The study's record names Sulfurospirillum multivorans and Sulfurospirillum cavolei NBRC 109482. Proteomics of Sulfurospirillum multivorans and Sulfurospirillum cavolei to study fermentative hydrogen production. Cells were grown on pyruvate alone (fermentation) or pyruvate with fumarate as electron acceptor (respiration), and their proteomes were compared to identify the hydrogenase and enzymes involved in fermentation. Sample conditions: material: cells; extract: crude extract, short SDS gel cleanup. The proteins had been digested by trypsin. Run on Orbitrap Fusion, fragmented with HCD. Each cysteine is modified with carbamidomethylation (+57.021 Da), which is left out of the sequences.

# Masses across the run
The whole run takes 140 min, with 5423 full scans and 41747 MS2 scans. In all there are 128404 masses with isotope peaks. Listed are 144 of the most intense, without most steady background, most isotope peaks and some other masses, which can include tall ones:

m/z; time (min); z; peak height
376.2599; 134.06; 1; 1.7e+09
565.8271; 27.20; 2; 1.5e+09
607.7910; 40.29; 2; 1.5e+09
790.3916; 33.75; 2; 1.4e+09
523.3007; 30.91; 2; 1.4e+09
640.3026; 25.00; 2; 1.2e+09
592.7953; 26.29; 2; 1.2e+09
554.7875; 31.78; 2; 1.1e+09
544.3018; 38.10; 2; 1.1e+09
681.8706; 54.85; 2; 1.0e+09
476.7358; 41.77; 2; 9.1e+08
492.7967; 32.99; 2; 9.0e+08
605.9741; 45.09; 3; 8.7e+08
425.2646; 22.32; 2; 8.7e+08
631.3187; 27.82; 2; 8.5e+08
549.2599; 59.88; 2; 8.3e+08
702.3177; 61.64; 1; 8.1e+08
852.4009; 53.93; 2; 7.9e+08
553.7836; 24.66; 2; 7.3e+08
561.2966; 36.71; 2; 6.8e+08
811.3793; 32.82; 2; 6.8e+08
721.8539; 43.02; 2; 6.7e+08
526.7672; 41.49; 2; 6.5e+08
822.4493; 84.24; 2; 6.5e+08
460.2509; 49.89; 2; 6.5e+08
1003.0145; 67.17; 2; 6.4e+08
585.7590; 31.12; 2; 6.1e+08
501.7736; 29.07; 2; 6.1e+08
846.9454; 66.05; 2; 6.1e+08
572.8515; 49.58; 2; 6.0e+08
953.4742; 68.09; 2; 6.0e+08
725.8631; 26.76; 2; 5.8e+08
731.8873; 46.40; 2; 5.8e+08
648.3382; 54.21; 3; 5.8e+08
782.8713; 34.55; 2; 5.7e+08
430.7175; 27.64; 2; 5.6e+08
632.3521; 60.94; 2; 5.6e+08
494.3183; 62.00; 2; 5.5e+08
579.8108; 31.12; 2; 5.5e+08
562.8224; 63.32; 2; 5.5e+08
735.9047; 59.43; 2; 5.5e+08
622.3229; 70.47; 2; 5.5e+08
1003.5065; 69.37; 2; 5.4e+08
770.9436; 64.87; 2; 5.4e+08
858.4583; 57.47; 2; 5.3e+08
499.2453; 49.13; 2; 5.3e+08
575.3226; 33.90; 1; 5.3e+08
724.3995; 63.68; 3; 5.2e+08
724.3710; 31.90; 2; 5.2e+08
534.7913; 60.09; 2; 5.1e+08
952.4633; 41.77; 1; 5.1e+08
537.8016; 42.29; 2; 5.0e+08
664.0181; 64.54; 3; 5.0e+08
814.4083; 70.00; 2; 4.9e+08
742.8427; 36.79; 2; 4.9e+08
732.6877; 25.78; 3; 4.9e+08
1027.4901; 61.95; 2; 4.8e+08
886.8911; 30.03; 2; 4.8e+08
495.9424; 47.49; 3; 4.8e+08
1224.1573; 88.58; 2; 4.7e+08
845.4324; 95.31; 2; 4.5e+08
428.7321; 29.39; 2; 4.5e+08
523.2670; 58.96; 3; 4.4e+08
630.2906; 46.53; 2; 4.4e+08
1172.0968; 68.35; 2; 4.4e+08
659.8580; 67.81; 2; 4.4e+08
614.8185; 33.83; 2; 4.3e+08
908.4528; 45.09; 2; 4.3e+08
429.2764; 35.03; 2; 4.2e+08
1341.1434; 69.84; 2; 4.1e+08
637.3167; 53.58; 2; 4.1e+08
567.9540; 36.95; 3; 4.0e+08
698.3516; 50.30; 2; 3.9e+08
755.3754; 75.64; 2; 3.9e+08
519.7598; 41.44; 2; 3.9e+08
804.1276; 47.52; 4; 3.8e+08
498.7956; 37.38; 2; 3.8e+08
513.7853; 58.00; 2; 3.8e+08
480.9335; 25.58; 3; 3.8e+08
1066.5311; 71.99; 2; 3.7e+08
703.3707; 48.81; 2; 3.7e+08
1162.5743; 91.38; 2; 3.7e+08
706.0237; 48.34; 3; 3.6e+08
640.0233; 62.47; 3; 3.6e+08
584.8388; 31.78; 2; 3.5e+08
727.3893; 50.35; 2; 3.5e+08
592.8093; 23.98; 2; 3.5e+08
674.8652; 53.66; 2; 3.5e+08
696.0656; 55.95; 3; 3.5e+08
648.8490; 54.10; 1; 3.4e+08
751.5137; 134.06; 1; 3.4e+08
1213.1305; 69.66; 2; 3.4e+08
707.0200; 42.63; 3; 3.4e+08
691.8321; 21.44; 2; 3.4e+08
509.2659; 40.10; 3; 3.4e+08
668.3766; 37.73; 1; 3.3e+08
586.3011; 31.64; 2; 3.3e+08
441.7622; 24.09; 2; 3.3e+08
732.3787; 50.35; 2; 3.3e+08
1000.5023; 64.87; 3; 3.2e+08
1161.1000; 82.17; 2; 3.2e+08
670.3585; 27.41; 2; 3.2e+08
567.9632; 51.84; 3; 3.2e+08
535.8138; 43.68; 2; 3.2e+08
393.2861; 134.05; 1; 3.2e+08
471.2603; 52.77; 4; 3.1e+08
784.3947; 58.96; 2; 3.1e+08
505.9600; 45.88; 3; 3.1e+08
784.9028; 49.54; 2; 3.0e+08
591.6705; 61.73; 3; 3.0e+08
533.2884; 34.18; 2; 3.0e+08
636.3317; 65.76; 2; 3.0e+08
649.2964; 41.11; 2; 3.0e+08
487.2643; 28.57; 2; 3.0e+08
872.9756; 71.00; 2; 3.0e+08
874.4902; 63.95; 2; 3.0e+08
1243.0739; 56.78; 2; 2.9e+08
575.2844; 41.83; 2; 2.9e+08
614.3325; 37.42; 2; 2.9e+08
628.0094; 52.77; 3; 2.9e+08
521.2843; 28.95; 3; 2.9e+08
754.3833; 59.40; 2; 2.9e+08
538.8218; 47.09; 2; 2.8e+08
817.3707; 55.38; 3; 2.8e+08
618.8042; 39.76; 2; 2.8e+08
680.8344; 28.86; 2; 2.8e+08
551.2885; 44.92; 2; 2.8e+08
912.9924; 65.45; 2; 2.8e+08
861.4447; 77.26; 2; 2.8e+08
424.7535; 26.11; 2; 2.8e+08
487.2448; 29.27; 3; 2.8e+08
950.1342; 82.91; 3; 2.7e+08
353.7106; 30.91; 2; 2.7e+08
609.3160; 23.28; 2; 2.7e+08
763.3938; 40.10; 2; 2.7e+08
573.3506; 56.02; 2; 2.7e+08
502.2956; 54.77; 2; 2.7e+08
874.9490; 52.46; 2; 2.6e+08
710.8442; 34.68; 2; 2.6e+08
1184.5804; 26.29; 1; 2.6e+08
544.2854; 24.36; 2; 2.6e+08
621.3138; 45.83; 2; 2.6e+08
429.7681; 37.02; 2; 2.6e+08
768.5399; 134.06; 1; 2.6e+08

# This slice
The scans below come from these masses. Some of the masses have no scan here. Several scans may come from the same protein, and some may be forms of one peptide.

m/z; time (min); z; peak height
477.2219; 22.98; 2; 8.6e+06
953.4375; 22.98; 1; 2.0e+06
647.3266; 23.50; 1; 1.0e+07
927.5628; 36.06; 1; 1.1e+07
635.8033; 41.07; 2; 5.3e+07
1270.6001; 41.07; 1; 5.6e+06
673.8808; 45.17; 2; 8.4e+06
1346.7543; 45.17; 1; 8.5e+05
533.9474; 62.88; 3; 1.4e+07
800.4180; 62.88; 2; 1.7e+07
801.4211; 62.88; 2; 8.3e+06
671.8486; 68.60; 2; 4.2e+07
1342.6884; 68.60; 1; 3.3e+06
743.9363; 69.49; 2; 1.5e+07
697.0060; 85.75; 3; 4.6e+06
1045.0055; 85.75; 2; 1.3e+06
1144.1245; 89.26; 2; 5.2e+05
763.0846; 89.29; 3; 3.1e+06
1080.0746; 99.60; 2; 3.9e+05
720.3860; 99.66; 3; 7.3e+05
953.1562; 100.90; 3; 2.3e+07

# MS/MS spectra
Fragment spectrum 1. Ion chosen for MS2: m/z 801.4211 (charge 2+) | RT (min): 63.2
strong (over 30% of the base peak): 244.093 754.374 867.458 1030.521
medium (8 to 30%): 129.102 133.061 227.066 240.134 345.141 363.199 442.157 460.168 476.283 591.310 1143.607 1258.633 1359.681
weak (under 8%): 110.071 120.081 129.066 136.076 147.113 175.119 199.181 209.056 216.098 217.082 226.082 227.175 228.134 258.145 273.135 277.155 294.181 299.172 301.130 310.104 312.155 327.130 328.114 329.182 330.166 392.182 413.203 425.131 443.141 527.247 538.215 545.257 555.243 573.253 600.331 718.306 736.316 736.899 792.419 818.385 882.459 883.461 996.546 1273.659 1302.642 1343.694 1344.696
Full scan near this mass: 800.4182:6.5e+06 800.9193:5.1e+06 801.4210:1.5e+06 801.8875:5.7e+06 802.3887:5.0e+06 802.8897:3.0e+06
Candidate peptides:
- EKAEFISSLTEAFK via the M+2 peak: 0.45
- anything else: 0.55
Protein: Large ribosomal subunit protein uL10 (rplJ, A0AA86AJS8), if the peptide is right
Fragment annotation: 147.113 (y1), 294.181 (y2), 882.459 (y8), 258.145 (b2), 329.182 (b3), 129.102 (y1-H2O), 277.155 (y2-NH3), 240.134 (b2-H2O), 312.155 (b3-NH3), 120.081 (imm(F)), 883.461 (y8 M+1)

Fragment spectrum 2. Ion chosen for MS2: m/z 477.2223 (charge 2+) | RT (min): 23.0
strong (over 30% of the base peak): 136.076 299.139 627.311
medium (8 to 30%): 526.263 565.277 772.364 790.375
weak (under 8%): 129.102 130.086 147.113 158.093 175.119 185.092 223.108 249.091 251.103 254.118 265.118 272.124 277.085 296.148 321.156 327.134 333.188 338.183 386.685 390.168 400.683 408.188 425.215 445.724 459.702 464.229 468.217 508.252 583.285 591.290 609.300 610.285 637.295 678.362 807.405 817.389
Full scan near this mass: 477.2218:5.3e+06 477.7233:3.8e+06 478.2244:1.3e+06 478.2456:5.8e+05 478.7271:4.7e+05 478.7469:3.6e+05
Candidate peptides:
- YYTTSYR: 0.99
Protein: adenosylhomocysteine nucleosidase (SMUL_0698, A0AA86E1P9)
Fragment annotation: 175.119 (y1), 338.183 (y2), 425.215 (y3), 526.263 (y4), 627.311 (y5), 790.375 (y6), 327.134 (b2), 158.093 (y1-NH3), 321.156 (y2-NH3), 408.188 (y3-NH3), 508.252 (y4-H2O), 609.300 (y5-H2O), 610.285 (y5-NH3), 772.364 (y6-H2O), 386.685 (y6-H2O(2+)), 299.139 (a2), 468.217 (parent-H2O(2+)), 223.108 (int. SY-CO), 251.103 (int. SY), 265.118 (int. YT), 136.076 (imm(Y))

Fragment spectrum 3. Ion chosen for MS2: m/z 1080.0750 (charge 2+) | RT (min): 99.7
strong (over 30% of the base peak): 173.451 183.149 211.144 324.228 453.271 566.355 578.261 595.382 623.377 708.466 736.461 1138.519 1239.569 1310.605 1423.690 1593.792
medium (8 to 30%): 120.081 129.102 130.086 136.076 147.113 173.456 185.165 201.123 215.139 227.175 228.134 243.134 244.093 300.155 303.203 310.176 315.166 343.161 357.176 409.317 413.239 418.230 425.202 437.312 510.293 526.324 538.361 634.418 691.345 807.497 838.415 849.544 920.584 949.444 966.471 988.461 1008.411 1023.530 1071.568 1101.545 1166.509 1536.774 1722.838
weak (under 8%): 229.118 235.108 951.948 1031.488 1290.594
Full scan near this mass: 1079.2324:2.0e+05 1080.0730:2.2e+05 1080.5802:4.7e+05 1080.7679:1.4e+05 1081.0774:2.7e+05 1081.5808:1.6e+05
Candidate peptides:
- IPLLEGIIATGDQFICDGVK: 0.99
Protein: adenosylhomocysteine nucleosidase (SMUL_0698, A0AA86E1P9)
Fragment annotation: 147.113 (y1), 303.203 (y3), 418.230 (y4), 578.261 (y5), 691.345 (y6), 838.415 (y7), 966.471 (y8), 1138.519 (y10), 1239.569 (y11), 1310.605 (y12), 1423.690 (y13), 1536.774 (y14), 1593.792 (y15), 1722.838 (y16), 1023.530 (y19(2+)), 211.144 (b2), 324.228 (b3), 437.312 (b4), 566.355 (b5), 623.377 (b6), 736.461 (b7), 849.544 (b8), 920.584 (b9), 129.102 (y1-H2O), 130.086 (y1-NH3), 949.444 (y8-NH3), 183.149 (a2), 409.317 (a4), 538.361 (a5), 595.382 (a6), 708.466 (a7), 1071.568 (parent-NH3(2+)), 215.139 (int. LE-CO), 227.175 (int. LL), 243.134 (int. LE), 244.093 (int. DQ), 300.155 (int. LEG), 413.239 (int. LLEG), 453.271 (int. PLLE), 510.293 (int. PLLEG), 120.081 (imm(F))

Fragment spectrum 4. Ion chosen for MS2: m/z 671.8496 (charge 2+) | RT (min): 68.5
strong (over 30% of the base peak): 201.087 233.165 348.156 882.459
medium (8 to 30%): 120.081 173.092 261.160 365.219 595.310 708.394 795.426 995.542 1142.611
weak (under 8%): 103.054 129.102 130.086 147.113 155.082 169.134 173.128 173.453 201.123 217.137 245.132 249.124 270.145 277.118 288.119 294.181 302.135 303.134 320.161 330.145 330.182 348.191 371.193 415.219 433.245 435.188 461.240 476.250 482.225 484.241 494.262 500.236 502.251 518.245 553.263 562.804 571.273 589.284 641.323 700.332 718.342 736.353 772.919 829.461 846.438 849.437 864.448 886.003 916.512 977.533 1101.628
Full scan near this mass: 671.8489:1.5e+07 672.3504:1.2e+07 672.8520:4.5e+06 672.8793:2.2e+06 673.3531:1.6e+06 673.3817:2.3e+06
Candidate peptides:
- AEFISSLTEAFK: 0.99
Protein: Large ribosomal subunit protein uL10 (rplJ, A0AA86AJS8)
Fragment annotation: 147.113 (y1), 294.181 (y2), 365.219 (y3), 494.262 (y4), 595.310 (y5), 708.394 (y6), 795.426 (y7), 882.459 (y8), 995.542 (y9), 1142.611 (y10), 201.087 (b2), 348.156 (b3), 461.240 (b4), 849.437 (b8), 129.102 (y1-H2O), 130.086 (y1-NH3), 348.191 (y3-NH3), 476.250 (y4-H2O), 864.448 (y8-H2O), 977.533 (y9-H2O), 562.804 (y10-H2O(2+)), 330.145 (b3-H2O), 173.092 (a2), 320.161 (a3), 433.245 (a4), 173.128 (int. IS-CO), 201.123 (int. IS), 233.165 (int. FI-CO), 249.124 (int. EF-CO), 261.160 (int. FI), 277.118 (int. EF), 302.135 (int. TEA), 415.219 (int. LTEA), 120.081 (imm(F))

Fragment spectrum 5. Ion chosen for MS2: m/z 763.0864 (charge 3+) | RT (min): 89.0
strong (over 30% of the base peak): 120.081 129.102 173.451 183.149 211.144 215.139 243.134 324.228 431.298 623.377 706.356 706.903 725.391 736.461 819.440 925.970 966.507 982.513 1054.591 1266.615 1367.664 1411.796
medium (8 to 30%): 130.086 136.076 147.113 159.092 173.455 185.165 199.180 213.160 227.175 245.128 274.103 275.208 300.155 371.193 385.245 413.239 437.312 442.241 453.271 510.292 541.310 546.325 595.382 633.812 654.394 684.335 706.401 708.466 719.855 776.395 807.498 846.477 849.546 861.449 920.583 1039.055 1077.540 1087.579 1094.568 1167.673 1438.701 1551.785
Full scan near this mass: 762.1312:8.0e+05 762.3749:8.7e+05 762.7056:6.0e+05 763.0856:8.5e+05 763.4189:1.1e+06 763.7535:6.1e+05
Against scan 3, the neutral mass is about 128.10 Da heavier. Shared peaks include that scan's b2, b3, b4, b6, b7, b8, b9 and y1. Shifted by that mass: scan 3's y3 to 431.298 (y4 here), y4 to 546.325 (y5 here), y5 to 706.356 (y6 here), y6 to 819.440 (y7 here), y7 to 966.507 (y8 here).
Candidate peptides:
- IPLLEGIIATGDQFICDGVKK: 0.99
Protein: adenosylhomocysteine nucleosidase (SMUL_0698, A0AA86E1P9)
Fragment annotation: 147.113 (y1), 275.208 (y2), 431.298 (y4), 546.325 (y5), 706.356 (y6), 819.440 (y7), 966.507 (y8), 1094.568 (y9), 1266.615 (y11), 633.812 (y11(2+)), 1367.664 (y12), 684.335 (y12(2+)), 1438.701 (y13), 719.855 (y13(2+)), 1551.785 (y14), 776.395 (y14(2+)), 861.449 (y16(2+)), 925.970 (y17(2+)), 982.513 (y18(2+)), 1039.055 (y19(2+)), 1087.579 (y20(2+)), 725.391 (y20(3+)), 211.144 (b2), 324.228 (b3), 437.312 (b4), 623.377 (b6), 736.461 (b7), 849.546 (b8), 920.583 (b9), 129.102 (y1-H2O), 130.086 (y1-NH3), 1077.540 (y9-NH3), 183.149 (a2), 595.382 (a6), 708.466 (a7), 199.180 (int. LL-CO), 215.139 (int. LE-CO), 227.175 (int. LL), 243.134 (int. LE), 274.103 (int. TGD), 300.155 (int. LEG), 413.239 (int. LLEG), 453.271 (int. PLLE), 510.292 (int. PLLEG), 120.081 (imm(F))

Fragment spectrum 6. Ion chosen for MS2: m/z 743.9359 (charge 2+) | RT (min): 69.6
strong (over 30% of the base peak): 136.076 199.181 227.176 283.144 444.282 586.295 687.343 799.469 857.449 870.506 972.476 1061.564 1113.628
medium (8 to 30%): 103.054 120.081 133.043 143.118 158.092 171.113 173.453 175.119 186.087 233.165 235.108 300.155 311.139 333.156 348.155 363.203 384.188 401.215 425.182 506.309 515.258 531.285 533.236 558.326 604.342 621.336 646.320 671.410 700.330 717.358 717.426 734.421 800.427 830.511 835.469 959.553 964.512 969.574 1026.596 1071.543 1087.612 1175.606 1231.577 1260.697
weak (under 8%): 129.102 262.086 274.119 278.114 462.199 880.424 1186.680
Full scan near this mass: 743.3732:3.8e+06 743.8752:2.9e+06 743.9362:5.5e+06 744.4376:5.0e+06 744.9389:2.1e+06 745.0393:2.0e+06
Candidate peptides:
- LLFSGVAGALNPSLK: 0.99
Protein: adenosylhomocysteine nucleosidase (SMUL_0698, A0AA86E1P9)
Fragment annotation: 444.282 (y4), 558.326 (y5), 671.410 (y6), 799.469 (y8), 870.506 (y9), 969.574 (y10), 1026.596 (y11), 1113.628 (y12), 1260.697 (y13), 227.176 (b2), 129.102 (y1-H2O), 199.181 (a2), 120.081 (imm(F))
Looks chimeric with: FYNPETLDFLAR (2+, m/z 743.37): 175.119 (y1), 311.139 (b2), 425.182 (b3), 506.309 (y4), 621.336 (y5), 734.421 (y6), 835.469 (y7), 964.512 (y8), 1061.564 (y9), 1175.606 (y10)

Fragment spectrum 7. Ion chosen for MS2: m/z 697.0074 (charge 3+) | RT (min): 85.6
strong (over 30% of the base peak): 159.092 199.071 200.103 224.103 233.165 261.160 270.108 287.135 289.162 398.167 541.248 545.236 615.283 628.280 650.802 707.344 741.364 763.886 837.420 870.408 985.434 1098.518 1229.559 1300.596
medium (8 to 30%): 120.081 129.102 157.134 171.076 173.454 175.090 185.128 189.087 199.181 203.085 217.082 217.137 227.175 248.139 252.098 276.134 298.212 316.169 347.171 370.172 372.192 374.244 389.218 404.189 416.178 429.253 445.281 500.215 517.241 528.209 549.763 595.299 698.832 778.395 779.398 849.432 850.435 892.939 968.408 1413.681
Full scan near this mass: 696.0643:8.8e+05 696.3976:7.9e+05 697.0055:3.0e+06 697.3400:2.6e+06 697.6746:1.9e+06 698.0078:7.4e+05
Candidate peptides:
- ESAQFIIAMLDELSHDRN: 0.99
Protein: adenosylhomocysteine nucleosidase (SMUL_0698, A0AA86E1P9)
Fragment annotation: 289.162 (y2), 404.189 (y3), 541.248 (y4), 628.280 (y5), 741.364 (y6), 870.408 (y7), 985.434 (y8), 1098.518 (y9), 549.763 (y9(2+)), 1229.559 (y10), 615.283 (y10(2+)), 1300.596 (y11), 650.802 (y11(2+)), 1413.681 (y12), 707.344 (y12(2+)), 763.886 (y13(2+)), 837.420 (y14(2+)), 217.082 (b2), 416.178 (b4), 968.408 (y8-NH3), 698.832 (y12-NH3(2+)), 892.939 (y15-NH3(2+)), 199.071 (b2-H2O), 270.108 (b3-H2O), 398.167 (b4-H2O), 545.236 (b5-H2O), 189.087 (a2), 157.134 (int. IA-CO), 175.090 (int. AM-CO), 185.128 (int. IA), 199.181 (int. II-CO), 200.103 (int. AQ), 203.085 (int. AM), 227.175 (int. II), 233.165 (int. FI-CO), 248.139 (int. QF-CO), 261.160 (int. FI), 276.134 (int. QF), 287.135 (int. SAQ), 298.212 (int. IIA), 316.169 (int. IAM), 347.171 (int. AQF), 374.244 (int. FII), 389.218 (int. QFI), 429.253 (int. IIAM), 445.281 (int. FIIA), 120.081 (imm(F))

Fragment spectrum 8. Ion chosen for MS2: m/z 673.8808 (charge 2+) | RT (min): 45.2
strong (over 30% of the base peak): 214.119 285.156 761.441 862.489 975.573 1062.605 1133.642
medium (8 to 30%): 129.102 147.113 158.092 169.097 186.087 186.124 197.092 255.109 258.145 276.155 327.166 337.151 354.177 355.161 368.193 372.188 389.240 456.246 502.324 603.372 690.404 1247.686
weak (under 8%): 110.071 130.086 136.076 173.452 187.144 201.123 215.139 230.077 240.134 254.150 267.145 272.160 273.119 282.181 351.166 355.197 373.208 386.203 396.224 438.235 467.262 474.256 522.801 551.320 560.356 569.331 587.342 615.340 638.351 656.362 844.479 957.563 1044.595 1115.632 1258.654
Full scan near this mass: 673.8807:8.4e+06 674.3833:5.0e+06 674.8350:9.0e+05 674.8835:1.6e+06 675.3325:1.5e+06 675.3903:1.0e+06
Candidate peptides:
- VNASLTASTLIEK: 0.99
Protein: adenosylhomocysteine nucleosidase (SMUL_0698, A0AA86E1P9)
Fragment annotation: 147.113 (y1), 276.155 (y2), 389.240 (y3), 502.324 (y4), 603.372 (y5), 690.404 (y6), 761.441 (y7), 862.489 (y8), 975.573 (y9), 1062.605 (y10), 1133.642 (y11), 1247.686 (y12), 214.119 (b2), 285.156 (b3), 372.188 (b4), 129.102 (y1-H2O), 130.086 (y1-NH3), 258.145 (y2-H2O), 844.479 (y8-H2O), 957.563 (y9-H2O), 1044.595 (y10-H2O), 522.801 (y10-H2O(2+)), 1115.632 (y11-H2O), 615.340 (y12-H2O(2+)), 197.092 (b2-NH3), 267.145 (b3-H2O), 354.177 (b4-H2O), 355.161 (b4-NH3), 467.262 (b5-H2O), 186.124 (a2), 158.092 (int. NA-CO), 186.087 (int. NA), 187.144 (int. LT-CO), 201.123 (int. SL), 215.139 (int. LT), 254.150 (int. ASL-H2O), 255.109 (int. NAS-H2O), 272.160 (int. ASL), 273.119 (int. NAS), 373.208 (int. ASLT), 386.203 (int. NASL)

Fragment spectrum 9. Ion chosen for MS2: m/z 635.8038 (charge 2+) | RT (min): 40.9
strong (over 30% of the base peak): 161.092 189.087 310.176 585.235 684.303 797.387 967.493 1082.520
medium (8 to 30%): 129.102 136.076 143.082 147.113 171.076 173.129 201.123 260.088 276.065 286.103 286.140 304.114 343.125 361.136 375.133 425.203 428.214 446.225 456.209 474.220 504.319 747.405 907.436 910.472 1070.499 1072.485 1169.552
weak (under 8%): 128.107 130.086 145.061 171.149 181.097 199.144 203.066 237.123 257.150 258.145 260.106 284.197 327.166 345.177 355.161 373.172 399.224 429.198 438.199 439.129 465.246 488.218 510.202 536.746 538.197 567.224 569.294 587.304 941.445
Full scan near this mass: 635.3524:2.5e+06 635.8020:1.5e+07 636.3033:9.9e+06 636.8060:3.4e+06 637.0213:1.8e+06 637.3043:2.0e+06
Candidate peptides:
- TSDGLIVCDYK: 0.99
Protein: Large ribosomal subunit protein uL10 (rplJ, A0AA86AJS8)
Fragment annotation: 147.113 (y1), 310.176 (y2), 425.203 (y3), 585.235 (y4), 684.303 (y5), 797.387 (y6), 910.472 (y7), 967.493 (y8), 1082.520 (y9), 1169.552 (y10), 189.087 (b2), 304.114 (b3), 361.136 (b4), 474.220 (b5), 587.304 (b6), 129.102 (y1-H2O), 130.086 (y1-NH3), 567.224 (y4-H2O), 171.076 (b2-H2O), 286.103 (b3-H2O), 343.125 (b4-H2O), 456.209 (b5-H2O), 569.294 (b6-H2O), 161.092 (a2), 446.225 (a5), 203.066 (int. SD), 260.088 (int. SDG), 260.106 (int. VC), 276.065 (int. CD), 284.197 (int. GLI), 286.140 (int. DGL), 373.172 (int. SDGL), 375.133 (int. VCD), 399.224 (int. DGLI), 439.129 (int. CDY), 488.218 (int. IVCD), 538.197 (int. VCDY), 136.076 (imm(Y))

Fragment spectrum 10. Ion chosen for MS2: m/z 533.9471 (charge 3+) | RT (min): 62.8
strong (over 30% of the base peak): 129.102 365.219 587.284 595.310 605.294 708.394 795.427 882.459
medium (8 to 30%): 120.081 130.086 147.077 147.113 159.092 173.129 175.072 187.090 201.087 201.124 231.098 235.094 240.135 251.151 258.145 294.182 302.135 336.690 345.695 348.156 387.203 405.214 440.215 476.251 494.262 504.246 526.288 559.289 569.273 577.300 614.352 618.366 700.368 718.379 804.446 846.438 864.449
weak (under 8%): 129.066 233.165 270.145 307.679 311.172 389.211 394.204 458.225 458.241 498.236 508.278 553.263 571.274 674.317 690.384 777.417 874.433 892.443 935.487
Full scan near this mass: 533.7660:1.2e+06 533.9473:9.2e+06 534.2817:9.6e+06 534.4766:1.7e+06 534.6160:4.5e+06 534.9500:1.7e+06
Compared with scan 4, this peptide measures about 257.13 Da heavier. The peaks in common include that scan's y1, y2, y3, y4, y5, y6, y7 and y8. Shifted by that mass: that scan's b2 to 458.225 (b4 here), b3 to 605.294 (b5 here), b4 to 718.379 (b6 here).
Candidate peptides:
- EKAEFISSLTEAFK: 0.99
Protein: Large ribosomal subunit protein uL10 (rplJ, A0AA86AJS8)
Fragment annotation: 147.113 (y1), 294.182 (y2), 365.219 (y3), 494.262 (y4), 595.310 (y5), 708.394 (y6), 795.427 (y7), 882.459 (y8), 258.145 (b2), 458.225 (b4), 605.294 (b5), 718.379 (b6), 892.443 (b8), 129.102 (y1-H2O), 130.086 (y1-NH3), 476.251 (y4-H2O), 577.300 (y5-H2O), 690.384 (y6-H2O), 345.695 (y6-H2O(2+)), 777.417 (y7-H2O), 389.211 (y7-H2O(2+)), 864.449 (y8-H2O), 240.135 (b2-H2O), 311.172 (b3-H2O), 440.215 (b4-H2O), 587.284 (b5-H2O), 700.368 (b6-H2O), 394.204 (b7-H2O(2+)), 874.433 (b8-H2O), 147.077 (int. SS-CO), 173.129 (int. IS-CO), 175.072 (int. SS), 201.087 (int. AE), 201.124 (int. IS), 231.098 (int. TE), 302.135 (int. TEA), 348.156 (int. AEF), 120.081 (imm(F))

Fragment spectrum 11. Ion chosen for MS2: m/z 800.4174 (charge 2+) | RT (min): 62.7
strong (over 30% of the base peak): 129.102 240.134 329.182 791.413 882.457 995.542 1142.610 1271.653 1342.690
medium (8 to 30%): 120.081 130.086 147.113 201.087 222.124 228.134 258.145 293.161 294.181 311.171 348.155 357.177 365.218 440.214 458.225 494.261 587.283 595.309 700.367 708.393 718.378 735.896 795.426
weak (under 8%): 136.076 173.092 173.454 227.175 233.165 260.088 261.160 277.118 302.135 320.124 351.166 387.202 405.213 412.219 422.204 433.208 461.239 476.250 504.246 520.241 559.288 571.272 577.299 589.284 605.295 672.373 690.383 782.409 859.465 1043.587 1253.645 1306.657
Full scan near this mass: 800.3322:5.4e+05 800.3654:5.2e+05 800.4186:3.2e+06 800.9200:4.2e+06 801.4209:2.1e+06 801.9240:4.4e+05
Same neutral mass as scan 10, in a different charge state and at about the same time. Shared peaks include that scan's y1, y2, y3, y4, y5, y6, y7 and y8.
Candidate peptides:
- EKAEFISSLTEAFK: 0.99
Protein: Large ribosomal subunit protein uL10 (rplJ, A0AA86AJS8)
Fragment annotation: 147.113 (y1), 294.181 (y2), 365.218 (y3), 494.261 (y4), 595.309 (y5), 708.393 (y6), 795.426 (y7), 882.457 (y8), 995.542 (y9), 1142.610 (y10), 1271.653 (y11), 1342.690 (y12), 735.896 (y13(2+)), 258.145 (b2), 329.182 (b3), 458.225 (b4), 605.295 (b5), 718.378 (b6), 1306.657 (b12), 129.102 (y1-H2O), 130.086 (y1-NH3), 476.250 (y4-H2O), 577.299 (y5-H2O), 690.383 (y6-H2O), 1253.645 (y11-H2O), 240.134 (b2-H2O), 311.171 (b3-H2O), 440.214 (b4-H2O), 587.283 (b5-H2O), 700.367 (b6-H2O), 791.413 (parent-H2O(2+)), 173.092 (int. AE-CO), 201.087 (int. AE), 233.165 (int. FI-CO), 261.160 (int. FI), 277.118 (int. EF), 302.135 (int. TEA), 348.155 (int. AEF), 461.239 (int. AEFI), 120.081 (imm(F))

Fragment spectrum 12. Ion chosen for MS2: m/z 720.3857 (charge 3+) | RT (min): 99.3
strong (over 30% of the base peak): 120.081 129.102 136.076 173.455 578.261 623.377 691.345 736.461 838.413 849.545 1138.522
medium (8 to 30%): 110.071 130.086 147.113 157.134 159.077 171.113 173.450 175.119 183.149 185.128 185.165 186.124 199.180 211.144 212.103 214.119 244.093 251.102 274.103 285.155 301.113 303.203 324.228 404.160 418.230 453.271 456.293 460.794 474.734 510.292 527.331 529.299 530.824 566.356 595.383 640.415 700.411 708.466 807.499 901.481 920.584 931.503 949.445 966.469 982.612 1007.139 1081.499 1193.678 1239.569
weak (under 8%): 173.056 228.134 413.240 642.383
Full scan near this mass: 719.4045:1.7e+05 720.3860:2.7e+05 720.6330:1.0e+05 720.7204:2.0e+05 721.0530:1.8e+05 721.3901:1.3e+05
Same neutral mass as scan 3, at another charge and at about the same time. The peaks in common include scan 3's y3, y4, y5, y6, y7, y8, y10 and y11.
Candidate peptides:
- IPLLEGIIATGDQFICDGVK: 0.99
Protein: adenosylhomocysteine nucleosidase (SMUL_0698, A0AA86E1P9)
Fragment annotation: 147.113 (y1), 303.203 (y3), 418.230 (y4), 578.261 (y5), 691.345 (y6), 838.413 (y7), 966.469 (y8), 1081.499 (y9), 1138.522 (y10), 1239.569 (y11), 211.144 (b2), 324.228 (b3), 566.356 (b5), 623.377 (b6), 736.461 (b7), 849.545 (b8), 920.584 (b9), 1193.678 (b12), 129.102 (y1-H2O), 130.086 (y1-NH3), 949.445 (y8-NH3), 474.734 (y8-H2O(2+)), 183.149 (a2), 595.383 (a6), 708.466 (a7), 157.134 (int. IA-CO), 159.077 (int. TG), 171.113 (int. GI), 173.056 (int. GD), 185.128 (int. IA), 244.093 (int. DQ), 274.103 (int. TGD), 301.113 (int. GDQ), 413.240 (int. LLEG), 453.271 (int. PLLE), 510.292 (int. PLLEG), 120.081 (imm(F))

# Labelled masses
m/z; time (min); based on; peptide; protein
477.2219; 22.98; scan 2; YYTTSYR; adenosylhomocysteine nucleosidase (A0AA86E1P9)
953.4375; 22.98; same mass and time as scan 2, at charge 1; YYTTSYR; adenosylhomocysteine nucleosidase (A0AA86E1P9)
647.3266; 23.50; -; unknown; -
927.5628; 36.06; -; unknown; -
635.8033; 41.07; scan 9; TSDGLIVCDYK; rplJ
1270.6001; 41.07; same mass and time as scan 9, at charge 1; TSDGLIVCDYK; rplJ
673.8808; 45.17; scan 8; VNASLTASTLIEK; adenosylhomocysteine nucleosidase (A0AA86E1P9)
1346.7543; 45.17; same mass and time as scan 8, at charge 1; VNASLTASTLIEK; adenosylhomocysteine nucleosidase (A0AA86E1P9)
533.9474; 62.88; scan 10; EKAEFISSLTEAFK; rplJ
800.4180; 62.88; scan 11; EKAEFISSLTEAFK; rplJ
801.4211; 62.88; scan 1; EKAEFISSLTEAFK via the M+2 peak (only a guess); rplJ, if the peptide is right
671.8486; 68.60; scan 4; AEFISSLTEAFK; rplJ
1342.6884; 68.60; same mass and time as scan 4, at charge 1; AEFISSLTEAFK; rplJ
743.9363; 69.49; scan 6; LLFSGVAGALNPSLK; adenosylhomocysteine nucleosidase (A0AA86E1P9)
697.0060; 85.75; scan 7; ESAQFIIAMLDELSHDRN; adenosylhomocysteine nucleosidase (A0AA86E1P9)
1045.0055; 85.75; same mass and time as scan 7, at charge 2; ESAQFIIAMLDELSHDRN; adenosylhomocysteine nucleosidase (A0AA86E1P9)
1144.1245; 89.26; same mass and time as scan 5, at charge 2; IPLLEGIIATGDQFICDGVKK; adenosylhomocysteine nucleosidase (A0AA86E1P9)
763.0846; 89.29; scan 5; IPLLEGIIATGDQFICDGVKK; adenosylhomocysteine nucleosidase (A0AA86E1P9)
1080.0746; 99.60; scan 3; IPLLEGIIATGDQFICDGVK; adenosylhomocysteine nucleosidase (A0AA86E1P9)
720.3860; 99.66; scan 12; IPLLEGIIATGDQFICDGVK; adenosylhomocysteine nucleosidase (A0AA86E1P9)
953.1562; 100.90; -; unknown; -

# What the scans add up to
- Scans 2, 3, 5, 6, 7, 8 and 12: 6 peptides of adenosylhomocysteine nucleosidase (SMUL_0698, A0AA86E1P9). These scans cover residues 33-39, 53-65, 71-85, 138-158 and 216-233 of its 233 residues.
- Scans 4, 9, 10 and 11: 3 peptides of Large ribosomal subunit protein uL10 (rplJ, A0AA86AJS8). These scans cover residues 5-29 of its 160 residues. Scan 1 may belong here too.